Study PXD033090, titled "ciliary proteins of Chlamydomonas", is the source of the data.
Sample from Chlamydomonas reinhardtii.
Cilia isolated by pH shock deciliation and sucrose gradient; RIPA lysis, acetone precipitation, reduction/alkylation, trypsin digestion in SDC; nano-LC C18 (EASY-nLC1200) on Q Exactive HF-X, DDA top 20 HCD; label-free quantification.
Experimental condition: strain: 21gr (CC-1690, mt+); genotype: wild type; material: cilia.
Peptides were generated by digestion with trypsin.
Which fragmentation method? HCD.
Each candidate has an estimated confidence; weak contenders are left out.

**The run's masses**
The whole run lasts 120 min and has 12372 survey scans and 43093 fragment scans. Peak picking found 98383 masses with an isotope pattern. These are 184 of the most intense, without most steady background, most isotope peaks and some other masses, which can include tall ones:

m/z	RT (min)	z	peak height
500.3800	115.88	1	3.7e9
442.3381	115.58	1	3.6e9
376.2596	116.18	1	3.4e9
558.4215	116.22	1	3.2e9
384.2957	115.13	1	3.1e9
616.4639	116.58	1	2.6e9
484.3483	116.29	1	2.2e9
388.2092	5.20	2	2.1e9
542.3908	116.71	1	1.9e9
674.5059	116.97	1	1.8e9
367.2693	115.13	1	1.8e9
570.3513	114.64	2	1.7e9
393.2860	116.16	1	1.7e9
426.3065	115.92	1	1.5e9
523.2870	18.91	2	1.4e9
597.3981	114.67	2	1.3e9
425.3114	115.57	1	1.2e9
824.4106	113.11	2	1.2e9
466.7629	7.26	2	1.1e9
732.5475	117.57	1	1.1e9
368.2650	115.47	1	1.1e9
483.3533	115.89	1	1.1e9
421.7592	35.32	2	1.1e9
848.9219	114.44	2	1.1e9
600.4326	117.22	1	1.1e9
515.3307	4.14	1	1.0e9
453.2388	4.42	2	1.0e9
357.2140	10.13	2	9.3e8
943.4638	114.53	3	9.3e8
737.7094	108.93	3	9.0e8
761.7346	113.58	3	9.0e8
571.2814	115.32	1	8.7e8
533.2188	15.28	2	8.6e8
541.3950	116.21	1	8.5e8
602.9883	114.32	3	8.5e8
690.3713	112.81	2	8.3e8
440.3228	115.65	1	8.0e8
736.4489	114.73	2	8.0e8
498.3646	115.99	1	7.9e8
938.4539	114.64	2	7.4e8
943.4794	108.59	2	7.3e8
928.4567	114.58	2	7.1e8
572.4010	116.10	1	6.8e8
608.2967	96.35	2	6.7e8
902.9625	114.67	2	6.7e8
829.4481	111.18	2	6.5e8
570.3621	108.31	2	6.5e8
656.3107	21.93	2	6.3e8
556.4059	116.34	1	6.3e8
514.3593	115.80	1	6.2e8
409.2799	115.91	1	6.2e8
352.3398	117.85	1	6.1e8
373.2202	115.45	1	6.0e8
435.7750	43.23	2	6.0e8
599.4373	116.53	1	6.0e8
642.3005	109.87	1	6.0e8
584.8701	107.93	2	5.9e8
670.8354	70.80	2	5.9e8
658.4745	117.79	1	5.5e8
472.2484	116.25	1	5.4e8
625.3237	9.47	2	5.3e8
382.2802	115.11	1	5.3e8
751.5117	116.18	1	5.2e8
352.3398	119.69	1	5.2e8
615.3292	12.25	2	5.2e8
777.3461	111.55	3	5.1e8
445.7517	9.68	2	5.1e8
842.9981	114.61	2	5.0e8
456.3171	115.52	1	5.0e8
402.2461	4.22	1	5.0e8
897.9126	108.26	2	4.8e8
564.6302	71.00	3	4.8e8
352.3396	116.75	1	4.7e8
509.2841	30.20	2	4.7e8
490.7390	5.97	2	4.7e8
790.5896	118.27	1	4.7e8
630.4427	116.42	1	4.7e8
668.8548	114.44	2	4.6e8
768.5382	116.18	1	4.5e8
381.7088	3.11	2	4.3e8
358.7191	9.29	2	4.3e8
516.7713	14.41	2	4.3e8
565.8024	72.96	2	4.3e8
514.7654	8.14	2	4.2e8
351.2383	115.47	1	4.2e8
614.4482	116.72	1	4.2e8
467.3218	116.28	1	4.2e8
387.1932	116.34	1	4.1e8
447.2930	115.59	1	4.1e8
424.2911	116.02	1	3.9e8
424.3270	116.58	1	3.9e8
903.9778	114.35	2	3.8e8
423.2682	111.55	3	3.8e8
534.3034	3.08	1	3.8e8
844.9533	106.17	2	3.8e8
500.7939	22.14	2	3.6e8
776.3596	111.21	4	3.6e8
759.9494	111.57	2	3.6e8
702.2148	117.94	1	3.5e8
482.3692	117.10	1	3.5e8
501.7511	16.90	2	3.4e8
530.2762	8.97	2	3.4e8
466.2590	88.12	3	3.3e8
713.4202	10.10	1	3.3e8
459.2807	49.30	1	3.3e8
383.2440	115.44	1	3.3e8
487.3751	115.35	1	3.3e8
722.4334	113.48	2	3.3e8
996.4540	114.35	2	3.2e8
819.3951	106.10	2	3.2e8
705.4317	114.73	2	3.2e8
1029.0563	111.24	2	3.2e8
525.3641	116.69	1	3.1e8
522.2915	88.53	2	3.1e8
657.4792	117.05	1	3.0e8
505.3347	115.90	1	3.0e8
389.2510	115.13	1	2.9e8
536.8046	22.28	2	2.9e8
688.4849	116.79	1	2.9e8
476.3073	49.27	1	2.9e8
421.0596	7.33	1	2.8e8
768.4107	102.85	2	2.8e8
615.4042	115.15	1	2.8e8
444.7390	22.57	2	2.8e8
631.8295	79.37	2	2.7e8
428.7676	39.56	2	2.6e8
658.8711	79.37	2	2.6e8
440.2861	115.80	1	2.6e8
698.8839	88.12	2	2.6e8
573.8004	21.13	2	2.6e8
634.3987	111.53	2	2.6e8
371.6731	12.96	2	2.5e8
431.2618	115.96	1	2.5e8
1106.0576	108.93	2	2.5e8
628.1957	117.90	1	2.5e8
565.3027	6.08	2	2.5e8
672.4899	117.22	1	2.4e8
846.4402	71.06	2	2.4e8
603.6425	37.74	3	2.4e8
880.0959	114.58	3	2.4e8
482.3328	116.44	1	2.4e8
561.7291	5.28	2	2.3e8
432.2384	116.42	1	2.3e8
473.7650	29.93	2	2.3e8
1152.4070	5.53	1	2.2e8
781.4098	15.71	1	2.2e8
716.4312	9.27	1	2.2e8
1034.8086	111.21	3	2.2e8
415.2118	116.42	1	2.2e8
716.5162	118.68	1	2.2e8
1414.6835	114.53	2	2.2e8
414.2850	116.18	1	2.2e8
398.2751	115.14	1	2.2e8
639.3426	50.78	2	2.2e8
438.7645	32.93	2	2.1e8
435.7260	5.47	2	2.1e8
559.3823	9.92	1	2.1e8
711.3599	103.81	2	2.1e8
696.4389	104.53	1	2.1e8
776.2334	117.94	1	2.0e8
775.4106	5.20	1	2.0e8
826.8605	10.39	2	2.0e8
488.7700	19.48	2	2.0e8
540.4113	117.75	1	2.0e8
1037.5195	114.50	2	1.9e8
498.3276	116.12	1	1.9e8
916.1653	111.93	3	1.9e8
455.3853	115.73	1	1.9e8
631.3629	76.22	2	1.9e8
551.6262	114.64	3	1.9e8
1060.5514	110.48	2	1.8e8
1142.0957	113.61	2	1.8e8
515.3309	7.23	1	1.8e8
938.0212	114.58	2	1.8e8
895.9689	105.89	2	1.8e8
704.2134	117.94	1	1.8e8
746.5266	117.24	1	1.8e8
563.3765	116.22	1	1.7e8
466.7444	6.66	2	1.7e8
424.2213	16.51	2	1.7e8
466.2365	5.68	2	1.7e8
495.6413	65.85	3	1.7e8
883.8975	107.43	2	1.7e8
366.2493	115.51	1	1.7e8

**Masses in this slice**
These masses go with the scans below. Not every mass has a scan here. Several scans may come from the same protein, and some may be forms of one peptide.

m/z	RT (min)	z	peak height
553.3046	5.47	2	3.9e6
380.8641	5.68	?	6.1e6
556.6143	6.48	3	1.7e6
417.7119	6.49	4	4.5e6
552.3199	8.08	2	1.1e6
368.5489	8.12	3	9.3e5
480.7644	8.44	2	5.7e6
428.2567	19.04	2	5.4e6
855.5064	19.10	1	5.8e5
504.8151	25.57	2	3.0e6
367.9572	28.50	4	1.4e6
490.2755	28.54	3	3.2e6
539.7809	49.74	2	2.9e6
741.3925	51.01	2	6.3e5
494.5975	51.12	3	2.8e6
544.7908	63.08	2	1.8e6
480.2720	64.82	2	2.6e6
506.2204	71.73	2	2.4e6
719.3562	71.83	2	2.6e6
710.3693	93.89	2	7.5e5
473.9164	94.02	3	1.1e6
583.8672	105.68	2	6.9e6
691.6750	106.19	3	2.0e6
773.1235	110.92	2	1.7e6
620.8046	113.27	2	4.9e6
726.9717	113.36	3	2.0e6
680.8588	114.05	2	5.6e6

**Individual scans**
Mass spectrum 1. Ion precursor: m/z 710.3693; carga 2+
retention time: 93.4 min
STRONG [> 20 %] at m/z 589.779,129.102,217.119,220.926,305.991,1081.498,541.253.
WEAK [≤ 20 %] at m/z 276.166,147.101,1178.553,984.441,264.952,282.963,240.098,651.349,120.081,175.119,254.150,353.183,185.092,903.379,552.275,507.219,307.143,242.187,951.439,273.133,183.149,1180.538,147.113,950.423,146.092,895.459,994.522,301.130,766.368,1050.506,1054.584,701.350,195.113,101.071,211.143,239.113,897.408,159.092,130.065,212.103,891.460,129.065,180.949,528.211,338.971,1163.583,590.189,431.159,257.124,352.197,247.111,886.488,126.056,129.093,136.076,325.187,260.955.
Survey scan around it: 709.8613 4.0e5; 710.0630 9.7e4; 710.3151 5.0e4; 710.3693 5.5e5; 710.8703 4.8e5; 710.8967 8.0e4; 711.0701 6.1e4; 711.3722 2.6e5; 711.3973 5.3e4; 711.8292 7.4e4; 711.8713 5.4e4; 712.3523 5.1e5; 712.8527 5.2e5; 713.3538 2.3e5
Identified fragments:
589.779,y10^2
1081.498,y9
541.253,y9^2
276.166,y2
1178.553,y10
984.441,y8
651.349,y5
120.081,F immonium
175.119,y1
185.092,internal PS
552.275,y4
242.187,b2
766.368,y6
195.113,internal PP
897.408,y7
528.211,internal PPSMD
431.159,internal PSMD
Likeliest peptide: LKPPSMDVFETR
ID confidence: almost certain

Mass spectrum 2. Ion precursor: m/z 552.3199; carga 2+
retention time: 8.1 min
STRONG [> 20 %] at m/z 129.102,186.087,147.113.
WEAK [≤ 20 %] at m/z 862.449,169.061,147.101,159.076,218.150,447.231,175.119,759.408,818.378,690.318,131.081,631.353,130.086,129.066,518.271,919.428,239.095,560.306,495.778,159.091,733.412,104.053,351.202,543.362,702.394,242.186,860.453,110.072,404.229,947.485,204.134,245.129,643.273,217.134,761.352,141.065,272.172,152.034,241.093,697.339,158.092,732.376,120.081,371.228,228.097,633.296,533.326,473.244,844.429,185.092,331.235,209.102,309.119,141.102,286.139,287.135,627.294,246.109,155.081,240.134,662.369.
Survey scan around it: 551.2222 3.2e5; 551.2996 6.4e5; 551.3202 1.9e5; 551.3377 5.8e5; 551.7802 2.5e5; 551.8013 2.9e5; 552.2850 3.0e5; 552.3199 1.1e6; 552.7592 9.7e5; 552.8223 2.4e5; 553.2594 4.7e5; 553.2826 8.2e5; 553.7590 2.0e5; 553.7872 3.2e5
Identified fragments:
129.102,y1-H2O
147.113,y1
862.449,y8
218.150,y2
130.086,y1-NH3
495.778,y9^2
733.412,y7
242.186,b2
371.228,b3
533.326,y5
844.429,y8-H2O
331.235,y3
662.369,y6
Likeliest peptide: LKEAETTIAK
ID confidence: almost certain

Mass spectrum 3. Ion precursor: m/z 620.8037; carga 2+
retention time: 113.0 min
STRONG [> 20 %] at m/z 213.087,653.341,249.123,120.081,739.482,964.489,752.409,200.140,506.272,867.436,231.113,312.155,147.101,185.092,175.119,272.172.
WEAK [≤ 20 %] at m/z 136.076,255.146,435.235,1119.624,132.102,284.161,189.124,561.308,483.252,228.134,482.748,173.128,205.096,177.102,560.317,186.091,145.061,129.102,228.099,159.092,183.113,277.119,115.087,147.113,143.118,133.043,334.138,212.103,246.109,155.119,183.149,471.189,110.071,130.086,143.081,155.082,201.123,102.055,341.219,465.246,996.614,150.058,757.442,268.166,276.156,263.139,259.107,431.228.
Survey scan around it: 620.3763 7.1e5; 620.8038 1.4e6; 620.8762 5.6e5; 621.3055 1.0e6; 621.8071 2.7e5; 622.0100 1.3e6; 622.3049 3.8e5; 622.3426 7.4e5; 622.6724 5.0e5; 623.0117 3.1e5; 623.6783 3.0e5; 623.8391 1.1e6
Identified fragments:
213.087,internal PD
653.341,y5
249.123,a2
120.081,F immonium
964.489,y8
752.409,y6
506.272,y4
867.436,y7
312.155,internal PDV
185.092,internal PD-CO
175.119,y1
272.172,y2
136.076,Y immonium
255.146,y2-NH3
435.235,y3
483.252,y8^2 M+1
482.748,y8^2
277.119,b2
471.189,b4-H2O
102.055,a1
259.107,b2-H2O
Likeliest peptide: EFPDVFAYPR
ID confidence: almost certain

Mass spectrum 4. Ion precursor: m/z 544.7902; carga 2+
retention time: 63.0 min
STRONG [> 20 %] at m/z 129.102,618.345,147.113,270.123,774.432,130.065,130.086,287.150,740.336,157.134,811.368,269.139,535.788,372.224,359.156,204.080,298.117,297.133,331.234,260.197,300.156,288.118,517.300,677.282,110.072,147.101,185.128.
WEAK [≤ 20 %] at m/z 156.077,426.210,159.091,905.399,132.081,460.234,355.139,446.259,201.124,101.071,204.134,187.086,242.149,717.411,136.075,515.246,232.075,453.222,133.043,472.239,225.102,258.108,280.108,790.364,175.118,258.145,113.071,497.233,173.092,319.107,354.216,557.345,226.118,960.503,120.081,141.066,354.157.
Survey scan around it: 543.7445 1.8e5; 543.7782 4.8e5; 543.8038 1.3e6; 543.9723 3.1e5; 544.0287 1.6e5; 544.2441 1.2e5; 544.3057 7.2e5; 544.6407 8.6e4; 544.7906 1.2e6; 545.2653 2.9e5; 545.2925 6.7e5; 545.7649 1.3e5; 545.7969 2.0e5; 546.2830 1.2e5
Identified fragments:
129.102,y1-H2O
618.345,y6
147.113,y1
774.432,y8
130.086,y1-NH3
287.150,a2
740.336,b7-H2O
157.134,internal AI-CO
811.368,b8-H2O
535.788,prec-H2O^2
359.156,internal TADA
298.117,b2-NH3
297.133,b2-H2O
331.234,y3
260.197,y2
300.156,internal DAI
288.118,internal TAD
517.300,y5
185.128,internal AI
159.091,W immonium
355.139,b3-NH3
446.259,y4
201.124,internal VT
101.071,a1
717.411,y7
453.222,b4-H2O
258.108,internal ADA
258.145,internal GVT
173.092,internal TA
960.503,y9
354.157,b3-H2O
Likeliest peptide: QWGVTADAIK
ID confidence: almost certain

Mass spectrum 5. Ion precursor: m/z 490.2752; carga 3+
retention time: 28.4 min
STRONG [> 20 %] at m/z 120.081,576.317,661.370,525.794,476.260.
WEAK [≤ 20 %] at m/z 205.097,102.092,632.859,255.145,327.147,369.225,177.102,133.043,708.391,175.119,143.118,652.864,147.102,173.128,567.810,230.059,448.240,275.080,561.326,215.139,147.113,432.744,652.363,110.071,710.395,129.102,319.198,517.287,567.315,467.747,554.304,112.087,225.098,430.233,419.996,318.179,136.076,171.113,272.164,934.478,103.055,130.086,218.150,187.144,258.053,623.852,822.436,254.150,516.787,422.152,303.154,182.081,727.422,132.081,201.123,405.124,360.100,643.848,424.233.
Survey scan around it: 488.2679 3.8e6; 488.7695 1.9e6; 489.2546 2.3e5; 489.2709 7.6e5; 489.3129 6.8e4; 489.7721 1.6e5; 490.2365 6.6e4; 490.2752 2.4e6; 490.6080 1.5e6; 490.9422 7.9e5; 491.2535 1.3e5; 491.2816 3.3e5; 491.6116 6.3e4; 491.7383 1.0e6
Identified fragments:
120.081,F immonium
576.317,y10^2
661.370,y12^2
525.794,y9^2
476.260,y8^2
205.097,b2
632.859,y11^2
255.145,y2-NH3
369.225,y3
177.102,a2
175.119,y1
143.118,internal GL-CO
652.864,y12-H2O^2 M+1
173.128,internal TV-CO
567.810,y10-NH3^2
215.139,internal LT
432.744,y7^2
652.363,y12-H2O^2
110.071,H immonium
710.395,y6-NH3
567.315,y10-H2O^2
467.747,y8-NH3^2
112.087,R-NH3 immonium
225.098,internal SH
318.179,b3
171.113,internal GL
934.478,y8-NH3
187.144,internal LT-CO
623.852,y11-H2O^2
516.787,y9-H2O^2
727.422,y6
201.123,internal TV
424.233,y7-NH3^2
Likeliest peptide: FGLTVSHTTRPPR
ID confidence: almost certain

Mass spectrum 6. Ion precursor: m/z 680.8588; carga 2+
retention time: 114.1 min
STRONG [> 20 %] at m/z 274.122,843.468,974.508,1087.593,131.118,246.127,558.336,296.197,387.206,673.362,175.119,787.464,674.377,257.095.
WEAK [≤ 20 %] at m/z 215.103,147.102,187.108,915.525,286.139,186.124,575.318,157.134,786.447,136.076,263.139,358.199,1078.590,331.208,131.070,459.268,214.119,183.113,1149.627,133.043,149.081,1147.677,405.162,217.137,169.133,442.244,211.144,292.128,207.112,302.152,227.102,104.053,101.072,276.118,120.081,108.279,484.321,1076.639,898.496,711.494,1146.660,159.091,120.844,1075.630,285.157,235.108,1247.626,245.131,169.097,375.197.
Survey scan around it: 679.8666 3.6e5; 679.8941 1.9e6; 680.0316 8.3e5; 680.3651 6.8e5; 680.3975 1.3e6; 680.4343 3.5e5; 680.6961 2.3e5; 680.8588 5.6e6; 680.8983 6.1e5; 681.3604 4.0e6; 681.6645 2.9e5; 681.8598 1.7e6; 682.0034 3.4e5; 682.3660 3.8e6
Identified fragments:
274.122,b2
843.468,y8
974.508,y9
1087.593,y10
246.127,a2
558.336,y5
387.206,b3
673.362,y6
175.119,y1
215.103,internal DV
187.108,internal DV-CO
286.139,internal GLD
786.447,y7
331.208,y3
459.268,y4
133.043,C(cam) immonium
405.162,internal C[+57.0215]LM
217.137,internal LM-CO
442.244,y4-NH3
302.152,internal LMG
104.053,M immonium
101.072,Q immonium
285.157,internal VQG
1247.626,y11
245.131,internal LM
Likeliest peptide: LC[+57.0215]LMGLDVQGVR
ID confidence: almost certain

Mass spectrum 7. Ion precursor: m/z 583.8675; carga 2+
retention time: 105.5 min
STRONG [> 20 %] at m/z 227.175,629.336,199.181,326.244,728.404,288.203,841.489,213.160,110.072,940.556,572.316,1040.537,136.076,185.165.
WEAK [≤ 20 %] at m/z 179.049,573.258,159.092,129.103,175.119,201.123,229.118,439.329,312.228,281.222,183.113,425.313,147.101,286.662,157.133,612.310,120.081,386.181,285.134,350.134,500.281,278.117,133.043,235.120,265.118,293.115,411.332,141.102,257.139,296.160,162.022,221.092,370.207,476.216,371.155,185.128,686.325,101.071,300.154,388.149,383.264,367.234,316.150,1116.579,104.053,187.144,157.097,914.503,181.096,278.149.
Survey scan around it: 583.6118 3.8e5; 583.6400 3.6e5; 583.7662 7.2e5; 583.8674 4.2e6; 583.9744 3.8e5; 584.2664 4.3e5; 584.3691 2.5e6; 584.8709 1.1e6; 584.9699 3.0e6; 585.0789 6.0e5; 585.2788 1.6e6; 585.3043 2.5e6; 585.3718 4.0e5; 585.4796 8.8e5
Identified fragments:
227.175,b2
629.336,y7
199.181,a2
326.244,b3
728.404,y8
841.489,y9
213.160,internal IV
940.556,y10
572.316,y6
185.165,internal IV-CO
129.103,internal VG-CO
175.119,y1
439.329,b4
312.228,internal VLV
425.313,internal IVLV
286.662,y6^2
612.310,y7-NH3
411.332,a4
367.234,internal LVGP
157.097,internal VG
278.149,y6-NH3^2
Likeliest peptide: LIVLVGPSGVGR
ID confidence: almost certain

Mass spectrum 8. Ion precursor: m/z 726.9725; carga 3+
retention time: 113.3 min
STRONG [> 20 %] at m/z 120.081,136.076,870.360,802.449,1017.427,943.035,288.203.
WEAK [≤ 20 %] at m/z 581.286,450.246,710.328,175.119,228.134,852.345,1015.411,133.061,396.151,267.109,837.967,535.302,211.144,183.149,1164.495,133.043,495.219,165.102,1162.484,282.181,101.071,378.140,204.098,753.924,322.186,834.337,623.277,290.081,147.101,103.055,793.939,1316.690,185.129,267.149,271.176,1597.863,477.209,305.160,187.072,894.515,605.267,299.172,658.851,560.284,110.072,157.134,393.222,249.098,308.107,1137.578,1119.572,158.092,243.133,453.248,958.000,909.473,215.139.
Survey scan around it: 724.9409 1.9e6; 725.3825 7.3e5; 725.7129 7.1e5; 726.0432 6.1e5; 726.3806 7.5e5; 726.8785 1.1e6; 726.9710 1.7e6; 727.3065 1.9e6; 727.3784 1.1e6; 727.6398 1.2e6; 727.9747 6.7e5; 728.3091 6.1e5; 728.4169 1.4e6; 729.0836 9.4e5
Identified fragments:
120.081,F immonium
136.076,Y immonium
870.360,y7
1017.427,y8
581.286,y5
450.246,y4
710.328,y6
175.119,y1
228.134,internal VQ
852.345,b8
1015.411,b9
396.151,b3
267.109,b2
1164.495,y9
133.043,C(cam) immonium
495.219,b4
1162.484,b10
101.071,Q immonium
378.140,b3-H2O
322.186,y2
834.337,b8-H2O
623.277,b5
290.081,internal C[+57.0215]E
477.209,b4-H2O
305.160,y2-NH3
605.267,b5-H2O
110.072,H immonium
393.222,y3
249.098,b2-H2O
308.107,internal FC[+57.0215]
158.092,y1-NH3
Likeliest peptide: EHEVQGGDYFFC[+57.0215]EMGAFR
ID confidence: almost certain

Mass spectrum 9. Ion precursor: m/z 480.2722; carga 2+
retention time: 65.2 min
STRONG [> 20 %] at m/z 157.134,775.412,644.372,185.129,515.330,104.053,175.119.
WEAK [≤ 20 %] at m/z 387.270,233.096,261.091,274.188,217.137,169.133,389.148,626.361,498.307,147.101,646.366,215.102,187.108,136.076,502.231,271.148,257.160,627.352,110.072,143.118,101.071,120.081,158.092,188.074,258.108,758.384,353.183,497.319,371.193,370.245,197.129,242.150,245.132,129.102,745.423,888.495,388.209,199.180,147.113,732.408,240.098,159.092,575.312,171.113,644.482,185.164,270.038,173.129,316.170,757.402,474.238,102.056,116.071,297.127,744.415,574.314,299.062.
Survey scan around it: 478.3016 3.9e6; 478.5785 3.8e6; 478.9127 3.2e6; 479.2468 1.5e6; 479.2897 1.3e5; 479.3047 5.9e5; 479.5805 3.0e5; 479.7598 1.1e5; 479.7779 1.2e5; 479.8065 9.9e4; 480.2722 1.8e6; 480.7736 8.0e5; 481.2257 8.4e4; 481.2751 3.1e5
Identified fragments:
157.134,a2
775.412,y6
644.372,y5
185.129,b2
515.330,y4
104.053,M immonium
175.119,y1
387.270,y3
233.096,internal ME-CO
261.091,internal ME
274.188,y2
217.137,internal LM-CO
389.148,internal MEQ
626.361,y5-H2O
498.307,y4-NH3
502.231,internal LMEQ
257.160,y2-NH3
627.352,y5-NH3
101.071,Q immonium
158.092,y1-NH3
258.108,internal EQ
758.384,y6-NH3
353.183,internal EQL-H2O
497.319,y4-H2O
371.193,internal EQL
370.245,y3-NH3
242.150,internal QL
245.132,internal LM
888.495,y7
388.209,y6^2
240.098,internal EQ-H2O
316.170,b3
757.402,y6-H2O
102.056,E immonium
Likeliest peptide: ALMEQLVR
ID confidence: almost certain

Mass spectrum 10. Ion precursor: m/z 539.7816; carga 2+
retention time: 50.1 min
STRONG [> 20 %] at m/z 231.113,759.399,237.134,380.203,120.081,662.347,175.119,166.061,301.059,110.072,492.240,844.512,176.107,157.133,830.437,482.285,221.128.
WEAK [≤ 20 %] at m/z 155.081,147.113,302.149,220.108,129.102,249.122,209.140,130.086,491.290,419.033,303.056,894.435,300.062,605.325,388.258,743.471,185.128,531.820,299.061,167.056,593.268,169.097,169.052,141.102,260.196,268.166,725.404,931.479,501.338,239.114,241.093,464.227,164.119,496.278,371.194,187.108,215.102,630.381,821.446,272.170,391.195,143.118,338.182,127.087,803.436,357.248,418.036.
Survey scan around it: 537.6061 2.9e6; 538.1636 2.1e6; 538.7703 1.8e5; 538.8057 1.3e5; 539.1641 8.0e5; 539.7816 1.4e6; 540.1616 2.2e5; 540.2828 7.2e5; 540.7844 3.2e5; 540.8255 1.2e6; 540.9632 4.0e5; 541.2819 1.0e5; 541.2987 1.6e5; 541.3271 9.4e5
Identified fragments:
231.113,b2-H2O
759.399,y7
380.203,y7^2
120.081,F immonium
662.347,y6
175.119,y1
492.240,y4
830.437,y8
221.128,a2
155.081,internal PG
302.149,b3-H2O
249.122,b2
605.325,y5
169.097,internal AP
141.102,internal AP-CO
268.166,internal PGI
931.479,y9
371.194,y7-H2O^2
391.195,y3
127.087,internal PG-CO
Likeliest peptide: FTAPGITTDR
ID confidence: almost certain

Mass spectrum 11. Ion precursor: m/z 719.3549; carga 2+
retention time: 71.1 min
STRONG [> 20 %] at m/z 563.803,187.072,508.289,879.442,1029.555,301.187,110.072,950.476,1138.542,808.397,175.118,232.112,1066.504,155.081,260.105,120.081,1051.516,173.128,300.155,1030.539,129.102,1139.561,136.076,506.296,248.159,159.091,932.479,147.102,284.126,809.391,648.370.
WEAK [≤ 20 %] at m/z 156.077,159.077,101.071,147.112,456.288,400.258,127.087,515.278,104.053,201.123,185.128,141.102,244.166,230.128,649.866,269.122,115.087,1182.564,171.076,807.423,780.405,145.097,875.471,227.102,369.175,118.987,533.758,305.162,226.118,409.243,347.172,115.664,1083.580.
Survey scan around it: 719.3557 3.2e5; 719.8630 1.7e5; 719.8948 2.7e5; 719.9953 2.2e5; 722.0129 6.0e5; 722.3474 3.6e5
Identified fragments:
187.072,b2
879.442,y8
301.187,y3
950.476,y9
808.397,y7
120.081,F immonium
1051.516,y10
300.155,b3
129.102,y1-H2O
648.370,y6
159.077,a2
147.112,y1
400.258,y4
244.166,y2
369.175,b4-H2O
Likeliest peptide: GEISTAAC[+57.0215]TFVGPK
ID confidence: almost certain

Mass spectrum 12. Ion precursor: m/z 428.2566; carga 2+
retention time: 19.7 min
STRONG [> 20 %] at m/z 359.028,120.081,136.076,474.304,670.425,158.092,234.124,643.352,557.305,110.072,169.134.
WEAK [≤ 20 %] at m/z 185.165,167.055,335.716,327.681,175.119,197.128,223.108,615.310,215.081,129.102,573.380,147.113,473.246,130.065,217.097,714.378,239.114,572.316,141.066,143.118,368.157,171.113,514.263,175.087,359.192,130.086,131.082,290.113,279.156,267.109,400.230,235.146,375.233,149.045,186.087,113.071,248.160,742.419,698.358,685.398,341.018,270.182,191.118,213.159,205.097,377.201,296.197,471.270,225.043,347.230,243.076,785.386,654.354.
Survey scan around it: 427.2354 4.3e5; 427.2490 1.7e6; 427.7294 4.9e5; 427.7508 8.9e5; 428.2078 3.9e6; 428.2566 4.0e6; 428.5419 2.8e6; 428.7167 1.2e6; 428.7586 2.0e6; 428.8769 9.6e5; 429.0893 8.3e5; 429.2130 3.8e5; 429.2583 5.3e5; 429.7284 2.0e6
Identified fragments:
474.304,y4
670.425,y6
158.092,a2
335.716,y6^2
175.119,y1
375.233,y3
186.087,b2
Likeliest peptide: NAPVVLSR
ID confidence: almost certain
Probably co-isolated: NFGSYVTHETK (3+, m/z 428.21): y1 147.113, y2 248.160, y3 377.201, y4 514.263, y5 615.310, y6 714.378

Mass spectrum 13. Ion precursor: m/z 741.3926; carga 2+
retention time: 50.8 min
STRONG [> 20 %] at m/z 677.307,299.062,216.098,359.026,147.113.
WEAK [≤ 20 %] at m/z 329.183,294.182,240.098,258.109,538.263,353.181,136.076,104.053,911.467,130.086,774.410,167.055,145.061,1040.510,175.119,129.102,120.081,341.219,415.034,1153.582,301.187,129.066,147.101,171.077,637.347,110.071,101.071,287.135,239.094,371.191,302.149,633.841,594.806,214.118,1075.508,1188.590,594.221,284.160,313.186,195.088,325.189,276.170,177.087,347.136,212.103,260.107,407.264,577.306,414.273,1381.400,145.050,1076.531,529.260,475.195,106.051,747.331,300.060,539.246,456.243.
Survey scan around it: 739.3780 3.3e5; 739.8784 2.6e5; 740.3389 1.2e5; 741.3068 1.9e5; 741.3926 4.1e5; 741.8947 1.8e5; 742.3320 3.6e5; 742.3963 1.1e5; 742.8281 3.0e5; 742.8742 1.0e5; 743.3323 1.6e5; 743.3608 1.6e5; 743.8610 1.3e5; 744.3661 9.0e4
Identified fragments:
216.098,b3
147.113,y1
329.183,b4
294.182,y2
538.263,b10^2
911.467,y7
130.086,y1-NH3
774.410,y6
145.061,b2
1040.510,y8
129.102,y1-H2O
120.081,F immonium
1153.582,y9
301.187,a4
637.347,y5
110.071,H immonium
633.841,y10^2
594.806,b11^2
1075.508,b10
1188.590,b11
276.170,y2-H2O
407.264,y3
577.306,y9^2
529.260,b10-H2O^2
456.243,y7^2
Likeliest peptide: SGALLEHHTELFK
ID confidence: almost certain

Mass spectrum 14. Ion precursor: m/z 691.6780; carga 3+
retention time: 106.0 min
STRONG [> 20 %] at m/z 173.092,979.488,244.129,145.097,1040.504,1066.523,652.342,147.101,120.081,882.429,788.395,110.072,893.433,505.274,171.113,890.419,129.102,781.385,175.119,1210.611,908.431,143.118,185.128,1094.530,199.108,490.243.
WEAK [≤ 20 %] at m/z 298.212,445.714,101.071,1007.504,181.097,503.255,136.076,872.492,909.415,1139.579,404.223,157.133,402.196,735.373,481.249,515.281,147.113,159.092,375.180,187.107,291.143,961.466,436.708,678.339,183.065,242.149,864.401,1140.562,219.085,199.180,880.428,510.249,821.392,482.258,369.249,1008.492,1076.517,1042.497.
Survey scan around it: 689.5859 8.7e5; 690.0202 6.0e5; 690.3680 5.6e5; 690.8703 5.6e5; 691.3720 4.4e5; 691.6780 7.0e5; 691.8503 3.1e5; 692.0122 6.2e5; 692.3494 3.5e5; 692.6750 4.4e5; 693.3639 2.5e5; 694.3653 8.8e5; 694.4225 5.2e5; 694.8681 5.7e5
Identified fragments:
979.488,y9
1066.523,y10
652.342,y6
120.081,F immonium
882.429,y8
505.274,y5
890.419,b8-H2O
781.385,y7
175.119,y1
908.431,b8
1094.530,b10
490.243,y9^2
445.714,b8-H2O^2
1007.504,b9
404.223,y4
402.196,b7-H2O^2
481.249,y9-H2O^2
375.180,b3
961.466,y9-H2O
821.392,b7
1076.517,b10-H2O
Likeliest peptide: MSRPTFTSVSPTEFTSAAR
ID confidence: almost certain

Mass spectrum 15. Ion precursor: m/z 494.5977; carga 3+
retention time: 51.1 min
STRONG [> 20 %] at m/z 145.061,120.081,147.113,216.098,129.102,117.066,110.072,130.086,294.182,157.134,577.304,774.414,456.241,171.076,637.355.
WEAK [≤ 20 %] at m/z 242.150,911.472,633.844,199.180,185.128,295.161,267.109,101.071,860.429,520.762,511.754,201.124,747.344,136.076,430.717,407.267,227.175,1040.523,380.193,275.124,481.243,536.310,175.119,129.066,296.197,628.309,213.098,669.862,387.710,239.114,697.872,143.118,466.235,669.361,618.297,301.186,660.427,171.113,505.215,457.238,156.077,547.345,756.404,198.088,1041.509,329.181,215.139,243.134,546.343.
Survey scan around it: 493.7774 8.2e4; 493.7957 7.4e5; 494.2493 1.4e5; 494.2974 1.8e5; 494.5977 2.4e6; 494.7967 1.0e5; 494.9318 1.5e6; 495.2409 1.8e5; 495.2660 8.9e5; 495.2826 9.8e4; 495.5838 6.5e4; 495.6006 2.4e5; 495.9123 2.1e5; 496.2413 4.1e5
Same neutral mass as scan 13, at another charge and at about the same time. Recurring here: scan 13's y3, y5, y6, y7, y7^2, y8, y9^2 and y10^2.
Identified fragments:
145.061,b2
120.081,F immonium
147.113,y1
216.098,b3
129.102,y1-H2O
117.066,a2
110.072,H immonium
130.086,y1-NH3
294.182,y2
157.134,internal AL-CO
577.304,y9^2
774.414,y6
456.241,y7^2
637.355,y5
242.150,internal GAL
911.472,y7
633.844,y10^2
199.180,internal LL-CO
185.128,internal AL
267.109,internal EH
101.071,internal GA-CO
520.762,y8^2
511.754,y8-H2O^2
407.267,y3
227.175,internal LL
1040.523,y8
380.193,internal LEH
275.124,internal HH
481.243,internal HTEL
536.310,y4
129.066,internal GA
669.862,y11^2 M+1
387.710,y6^2
239.114,internal HT
697.872,y12^2
669.361,y11^2
301.186,a4
505.215,internal EHHT
756.404,y6-H2O
198.088,b3-H2O
329.181,b4
215.139,internal LE-CO
243.134,internal LE
Likeliest peptide: SGALLEHHTELFK
ID confidence: almost certain

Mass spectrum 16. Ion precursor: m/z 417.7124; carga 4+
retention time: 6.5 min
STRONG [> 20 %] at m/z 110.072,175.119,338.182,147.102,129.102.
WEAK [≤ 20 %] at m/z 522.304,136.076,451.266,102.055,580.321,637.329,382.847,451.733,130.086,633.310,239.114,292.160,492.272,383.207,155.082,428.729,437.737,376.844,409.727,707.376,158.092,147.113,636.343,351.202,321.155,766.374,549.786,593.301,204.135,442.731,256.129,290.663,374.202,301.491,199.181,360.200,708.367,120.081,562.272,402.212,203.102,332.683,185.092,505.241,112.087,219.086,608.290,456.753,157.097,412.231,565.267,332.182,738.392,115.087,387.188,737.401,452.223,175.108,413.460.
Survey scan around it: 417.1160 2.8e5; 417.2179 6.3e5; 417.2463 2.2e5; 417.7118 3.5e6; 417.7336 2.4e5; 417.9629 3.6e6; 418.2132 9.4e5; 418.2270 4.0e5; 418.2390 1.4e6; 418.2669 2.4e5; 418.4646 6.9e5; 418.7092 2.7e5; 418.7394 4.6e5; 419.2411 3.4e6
Identified fragments:
110.072,H immonium
175.119,y1
338.182,y2
522.304,y4
136.076,Y immonium
451.266,y3
102.055,E immonium
637.329,y5
382.847,b10^3
451.733,b8^2
239.114,b2
383.207,b7^2
158.092,y1-NH3
321.155,y2-NH3
766.374,y6
442.731,b8-H2O^2
374.202,b7-H2O^2
301.491,b8^3
203.102,internal TT
185.092,internal TT-H2O
112.087,R-NH3 immonium
452.223,y7^2
175.108,internal TT-CO
413.460,prec-NH3^4
Likeliest peptide: HTTTRPAHEDALYR
ID confidence: almost certain

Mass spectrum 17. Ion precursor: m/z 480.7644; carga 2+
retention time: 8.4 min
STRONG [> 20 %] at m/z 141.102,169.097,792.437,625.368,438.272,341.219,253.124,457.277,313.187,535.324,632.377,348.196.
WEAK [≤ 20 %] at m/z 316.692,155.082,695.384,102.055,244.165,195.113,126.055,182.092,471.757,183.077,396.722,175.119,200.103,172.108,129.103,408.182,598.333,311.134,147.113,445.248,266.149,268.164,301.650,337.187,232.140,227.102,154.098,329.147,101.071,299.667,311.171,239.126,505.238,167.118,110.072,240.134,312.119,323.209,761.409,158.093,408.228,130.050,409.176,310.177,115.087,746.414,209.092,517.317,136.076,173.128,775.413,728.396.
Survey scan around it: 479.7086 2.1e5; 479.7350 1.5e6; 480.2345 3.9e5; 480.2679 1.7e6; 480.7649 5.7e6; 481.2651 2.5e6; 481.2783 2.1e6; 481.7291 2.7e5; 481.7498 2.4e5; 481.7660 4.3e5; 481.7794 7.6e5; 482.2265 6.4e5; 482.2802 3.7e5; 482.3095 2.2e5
Identified fragments:
438.272,y4
341.219,y3
535.324,y5
632.377,y6
316.692,y6^2
102.055,E immonium
244.165,y2
182.092,b2-H2O
471.757,prec-H2O^2
183.077,b2-NH3
200.103,b2
172.108,a2
129.103,y1-H2O
311.134,b3-H2O
147.113,y1
268.164,y5^2
329.147,b3
101.071,a1
505.238,b5-H2O
312.119,b3-NH3
323.209,y3-H2O
409.176,b4-NH3
Likeliest peptide: QAEPPPPPK
ID confidence: almost certain

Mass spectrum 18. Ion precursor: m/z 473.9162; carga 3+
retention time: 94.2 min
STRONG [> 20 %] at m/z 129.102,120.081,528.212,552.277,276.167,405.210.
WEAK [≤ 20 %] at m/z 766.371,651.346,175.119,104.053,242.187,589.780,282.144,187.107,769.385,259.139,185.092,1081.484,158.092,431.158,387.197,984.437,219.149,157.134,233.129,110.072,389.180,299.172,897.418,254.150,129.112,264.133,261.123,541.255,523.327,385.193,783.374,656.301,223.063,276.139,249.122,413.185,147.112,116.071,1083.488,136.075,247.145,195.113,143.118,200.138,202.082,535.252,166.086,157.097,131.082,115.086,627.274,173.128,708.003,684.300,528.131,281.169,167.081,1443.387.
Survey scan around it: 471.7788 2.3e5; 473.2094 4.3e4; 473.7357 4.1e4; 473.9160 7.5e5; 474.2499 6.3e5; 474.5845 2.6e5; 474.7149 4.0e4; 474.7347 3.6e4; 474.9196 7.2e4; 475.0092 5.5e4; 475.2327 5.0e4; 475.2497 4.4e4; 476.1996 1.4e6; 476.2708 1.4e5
The same neutral mass as scan 1, at another charge. Shared peaks include scan 1's y4, y5, y6, y7, y8, y9, y9^2 and y10^2.
Identified fragments:
120.081,F immonium
528.212,internal PPSMD
552.277,y4
276.167,y2
405.210,y3
766.371,y6
651.346,y5
175.119,y1
104.053,M immonium
242.187,b2
589.780,y10^2
282.144,internal PPS
769.385,b7
259.139,y2-NH3
185.092,internal PS
1081.484,y9
158.092,y1-NH3
431.158,internal PSMD
387.197,y3-H2O
984.437,y8
219.149,internal VF-CO
897.418,y7
129.112,R immonium
264.133,internal PPS-H2O
541.255,y9^2
523.327,b5
385.193,b7^2
413.185,internal PPSM
247.145,internal VF
195.113,internal PP
535.252,y4-NH3
157.097,internal PS-CO
167.081,internal PS-H2O
Likeliest peptide: LKPPSMDVFETR
ID confidence: almost certain

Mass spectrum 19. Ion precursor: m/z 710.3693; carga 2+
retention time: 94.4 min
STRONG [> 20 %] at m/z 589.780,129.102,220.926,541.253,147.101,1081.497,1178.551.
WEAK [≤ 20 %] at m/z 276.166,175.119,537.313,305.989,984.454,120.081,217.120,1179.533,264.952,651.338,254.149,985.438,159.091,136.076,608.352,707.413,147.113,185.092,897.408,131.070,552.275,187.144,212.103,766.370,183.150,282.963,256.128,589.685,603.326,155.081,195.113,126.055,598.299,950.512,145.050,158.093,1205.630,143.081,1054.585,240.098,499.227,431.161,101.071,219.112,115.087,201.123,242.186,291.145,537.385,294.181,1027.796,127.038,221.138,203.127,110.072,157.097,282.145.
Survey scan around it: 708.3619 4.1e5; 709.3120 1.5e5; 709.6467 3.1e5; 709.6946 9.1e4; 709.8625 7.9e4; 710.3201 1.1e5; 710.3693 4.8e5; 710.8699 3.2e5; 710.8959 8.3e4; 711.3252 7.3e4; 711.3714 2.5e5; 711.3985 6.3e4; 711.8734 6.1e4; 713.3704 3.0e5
The same precursor as scan 1. The peaks in common include that scan's y5, y6, y7, y8, y9, y9^2, y10 and y10^2.
Identified fragments:
589.780,y10^2
541.253,y9^2
1081.497,y9
1178.551,y10
276.166,y2
175.119,y1
984.454,y8
120.081,F immonium
651.338,y5
185.092,internal PS
897.408,y7
552.275,y4
766.370,y6
195.113,internal PP
158.093,y1-NH3
431.161,internal PSMD
242.186,b2
157.097,internal PS-CO
282.145,internal PPS
Likeliest peptide: LKPPSMDVFETR
ID confidence: almost certain

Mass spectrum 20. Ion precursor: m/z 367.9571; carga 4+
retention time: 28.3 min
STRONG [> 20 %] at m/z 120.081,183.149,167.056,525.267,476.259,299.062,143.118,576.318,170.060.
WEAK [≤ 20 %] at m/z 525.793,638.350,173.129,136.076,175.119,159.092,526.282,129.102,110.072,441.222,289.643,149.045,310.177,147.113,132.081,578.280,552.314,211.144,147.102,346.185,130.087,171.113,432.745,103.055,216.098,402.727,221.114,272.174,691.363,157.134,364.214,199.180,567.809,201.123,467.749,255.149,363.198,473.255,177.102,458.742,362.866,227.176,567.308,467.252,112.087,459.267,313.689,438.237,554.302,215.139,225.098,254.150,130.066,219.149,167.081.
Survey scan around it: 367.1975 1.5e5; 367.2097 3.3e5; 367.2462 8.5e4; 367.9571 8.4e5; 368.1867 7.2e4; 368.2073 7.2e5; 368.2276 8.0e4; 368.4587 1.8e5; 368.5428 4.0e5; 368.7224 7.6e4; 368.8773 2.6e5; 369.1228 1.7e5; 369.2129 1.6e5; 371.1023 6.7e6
Same neutral mass as scan 5, at another charge and at about the same time. Recurring here: scan 5's y1, y7^2, y8^2, y9^2 and y10^2.
Identified fragments:
120.081,F immonium
476.259,y8^2
576.318,y10^2
525.793,y9^2
175.119,y1
110.072,H immonium
432.745,y7^2
272.174,y2
364.214,y6^2
567.809,y10-NH3^2
467.749,y8-NH3^2
255.149,y2-NH3
177.102,a2
567.308,y10-H2O^2
467.252,y8-H2O^2
112.087,R-NH3 immonium
313.689,y5^2
Likeliest peptide: FGLTVSHTTRPPR
ID confidence: almost certain

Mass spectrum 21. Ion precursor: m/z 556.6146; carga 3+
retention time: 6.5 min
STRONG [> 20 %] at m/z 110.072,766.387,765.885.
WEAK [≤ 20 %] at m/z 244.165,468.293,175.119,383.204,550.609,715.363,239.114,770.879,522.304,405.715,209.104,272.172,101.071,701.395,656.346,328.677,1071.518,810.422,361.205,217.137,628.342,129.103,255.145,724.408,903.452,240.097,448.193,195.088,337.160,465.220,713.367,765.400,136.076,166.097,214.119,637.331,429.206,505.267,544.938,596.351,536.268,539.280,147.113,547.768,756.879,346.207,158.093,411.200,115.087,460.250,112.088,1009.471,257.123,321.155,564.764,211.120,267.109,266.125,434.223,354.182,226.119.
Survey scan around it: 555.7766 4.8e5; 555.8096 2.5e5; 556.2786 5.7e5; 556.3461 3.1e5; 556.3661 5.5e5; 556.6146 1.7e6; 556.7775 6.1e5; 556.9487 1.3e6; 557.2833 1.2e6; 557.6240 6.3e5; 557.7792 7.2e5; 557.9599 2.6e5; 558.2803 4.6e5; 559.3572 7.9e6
Same neutral mass as scan 16, in a different charge state and at about the same time. Recurring here: scan 16's b2, b7^2, y1, y4 and y5.
Identified fragments:
110.072,H immonium
766.387,y13^2 M+1
765.885,y13^2
175.119,y1
383.204,b7^2
550.609,prec-H2O^3
715.363,y12^2
239.114,b2
522.304,y4
209.104,internal AH
1071.518,y9
765.400,b7
136.076,Y immonium
637.331,y5
536.268,y9^2
756.879,y13-H2O^2
158.093,y1-NH3
460.250,internal TTTR
112.088,R-NH3 immonium
321.155,y2-NH3
564.764,b10-H2O^2
211.120,a2
267.109,internal HE
Likeliest peptide: HTTTRPAHEDALYR
ID confidence: almost certain

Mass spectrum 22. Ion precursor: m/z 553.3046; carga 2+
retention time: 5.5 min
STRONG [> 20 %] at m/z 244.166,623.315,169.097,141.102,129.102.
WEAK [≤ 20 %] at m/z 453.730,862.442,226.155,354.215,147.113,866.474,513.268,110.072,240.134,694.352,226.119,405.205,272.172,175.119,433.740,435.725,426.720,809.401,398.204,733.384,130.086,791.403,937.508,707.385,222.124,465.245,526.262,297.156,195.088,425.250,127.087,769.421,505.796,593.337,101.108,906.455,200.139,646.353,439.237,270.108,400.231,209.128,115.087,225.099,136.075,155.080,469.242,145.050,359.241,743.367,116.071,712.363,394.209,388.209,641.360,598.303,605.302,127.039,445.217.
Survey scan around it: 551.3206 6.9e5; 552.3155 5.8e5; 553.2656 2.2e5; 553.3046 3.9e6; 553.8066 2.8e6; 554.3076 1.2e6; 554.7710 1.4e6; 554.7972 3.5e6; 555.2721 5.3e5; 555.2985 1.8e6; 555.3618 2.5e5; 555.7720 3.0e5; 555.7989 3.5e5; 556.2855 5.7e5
Identified fragments:
244.166,y2
169.097,b2
141.102,a2
129.102,y1-H2O
862.442,b10
226.155,y2-H2O
354.215,internal PGAK
147.113,y1
866.474,y9
513.268,y5
240.134,b3
226.119,internal APG
433.740,y9^2
398.204,y4-H2O
130.086,y1-NH3
937.508,y10
222.124,b3-H2O
465.245,b6
297.156,internal APGA
127.087,internal PG-CO
769.421,y8
593.337,b7
101.108,K immonium
200.139,internal AK
270.108,internal PGD
155.080,internal PG
394.209,b5
641.360,y6
Likeliest peptide: APAPGAKPGDPK
ID confidence: almost certain

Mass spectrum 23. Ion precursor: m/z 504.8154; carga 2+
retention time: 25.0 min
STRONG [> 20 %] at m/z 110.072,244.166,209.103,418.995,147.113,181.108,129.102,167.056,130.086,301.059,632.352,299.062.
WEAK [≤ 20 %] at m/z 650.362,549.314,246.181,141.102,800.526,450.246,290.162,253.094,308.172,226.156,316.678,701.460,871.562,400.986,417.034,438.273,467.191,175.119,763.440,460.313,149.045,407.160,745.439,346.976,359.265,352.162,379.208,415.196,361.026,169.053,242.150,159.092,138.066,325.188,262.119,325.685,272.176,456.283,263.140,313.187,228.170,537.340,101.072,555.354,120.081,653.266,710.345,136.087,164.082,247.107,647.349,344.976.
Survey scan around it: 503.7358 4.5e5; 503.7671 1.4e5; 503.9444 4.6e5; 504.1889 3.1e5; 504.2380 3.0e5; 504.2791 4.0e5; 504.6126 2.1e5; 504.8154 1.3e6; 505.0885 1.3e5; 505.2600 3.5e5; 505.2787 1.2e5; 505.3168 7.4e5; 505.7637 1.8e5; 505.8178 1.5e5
Identified fragments:
110.072,H immonium
209.103,b2
147.113,y1
181.108,a2
129.102,y1-H2O
130.086,y1-NH3
632.352,b7-H2O
650.362,b7
549.314,b6
246.181,y2
800.526,y8
450.246,b5
290.162,b3-H2O
308.172,b3
316.678,b7-H2O^2
701.460,y7
871.562,y9
763.440,b8
460.313,y4
745.439,b8-H2O
359.265,y3
379.208,b4
242.150,internal AVA
325.685,b7^2
313.187,internal AVAA
228.170,y2-H2O
Likeliest peptide: HAVAAVTLVK
ID confidence: almost certain

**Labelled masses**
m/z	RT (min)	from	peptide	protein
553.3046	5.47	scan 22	APAPGAKPGDPK	adenylate kinase (A0A2K3D425)
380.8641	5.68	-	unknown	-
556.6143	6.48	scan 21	HTTTRPAHEDALYR	adenylate kinase (A0A2K3D425)
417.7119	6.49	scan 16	HTTTRPAHEDALYR	adenylate kinase (A0A2K3D425)
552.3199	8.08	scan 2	LKEAETTIAK	adenylate kinase (A0A2K3D425)
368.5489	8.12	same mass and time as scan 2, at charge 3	LKEAETTIAK	adenylate kinase (A0A2K3D425)
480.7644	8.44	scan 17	QAEPPPPPK	adenylate kinase (A0A2K3D425)
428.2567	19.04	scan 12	NAPVVLSR	adenylate kinase (A0A2K3D425)
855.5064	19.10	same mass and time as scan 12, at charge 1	NAPVVLSR	adenylate kinase (A0A2K3D425)
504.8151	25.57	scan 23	HAVAAVTLVK	adenylate kinase (A0A2K3D425)
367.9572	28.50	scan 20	FGLTVSHTTRPPR	adenylate kinase (A0A2K3D425)
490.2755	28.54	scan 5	FGLTVSHTTRPPR	adenylate kinase (A0A2K3D425)
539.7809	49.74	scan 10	FTAPGITTDR	adenylate kinase (A0A2K3D425)
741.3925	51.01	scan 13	SGALLEHHTELFK	adenylate kinase (A0A2K3D425)
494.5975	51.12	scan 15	SGALLEHHTELFK	adenylate kinase (A0A2K3D425)
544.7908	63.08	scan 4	QWGVTADAIK	adenylate kinase (A0A2K3D425)
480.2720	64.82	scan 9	ALMEQLVR	adenylate kinase (A0A2K3D425)
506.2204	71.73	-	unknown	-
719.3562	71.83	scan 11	GEISTAAC[+57.0215]TFVGPK	adenylate kinase (A0A2K3D425)
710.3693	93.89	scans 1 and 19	LKPPSMDVFETR	adenylate kinase (A0A2K3D425)
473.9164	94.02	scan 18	LKPPSMDVFETR	adenylate kinase (A0A2K3D425)
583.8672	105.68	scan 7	LIVLVGPSGVGR	adenylate kinase (A0A2K3D425)
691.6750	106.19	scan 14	MSRPTFTSVSPTEFTSAAR	adenylate kinase (A0A2K3D425)
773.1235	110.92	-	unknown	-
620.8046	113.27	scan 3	EFPDVFAYPR	adenylate kinase (A0A2K3D425)
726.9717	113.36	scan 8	EHEVQGGDYFFC[+57.0215]EMGAFR	adenylate kinase (A0A2K3D425)
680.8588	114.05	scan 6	LC[+57.0215]LMGLDVQGVR	adenylate kinase (A0A2K3D425)

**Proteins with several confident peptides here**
- Scans 1, 2, 3, 4, 5, 6, 7, 8, 9, 10, 11, 12, 13, 14, 15, 16, 17, 18, 19, 20, 21, 22 and 23: 18 peptides of adenylate kinase (CHLRE_12g519950v5, A0A2K3D425). These scans cover residues 5-16, 112-119, 286-295, 306-317, 332-362, 402-413, 444-453, 562-593, 619-650, 657-666, 699-710, 778-786, 815-824 and 829-842 of its 2540 residues.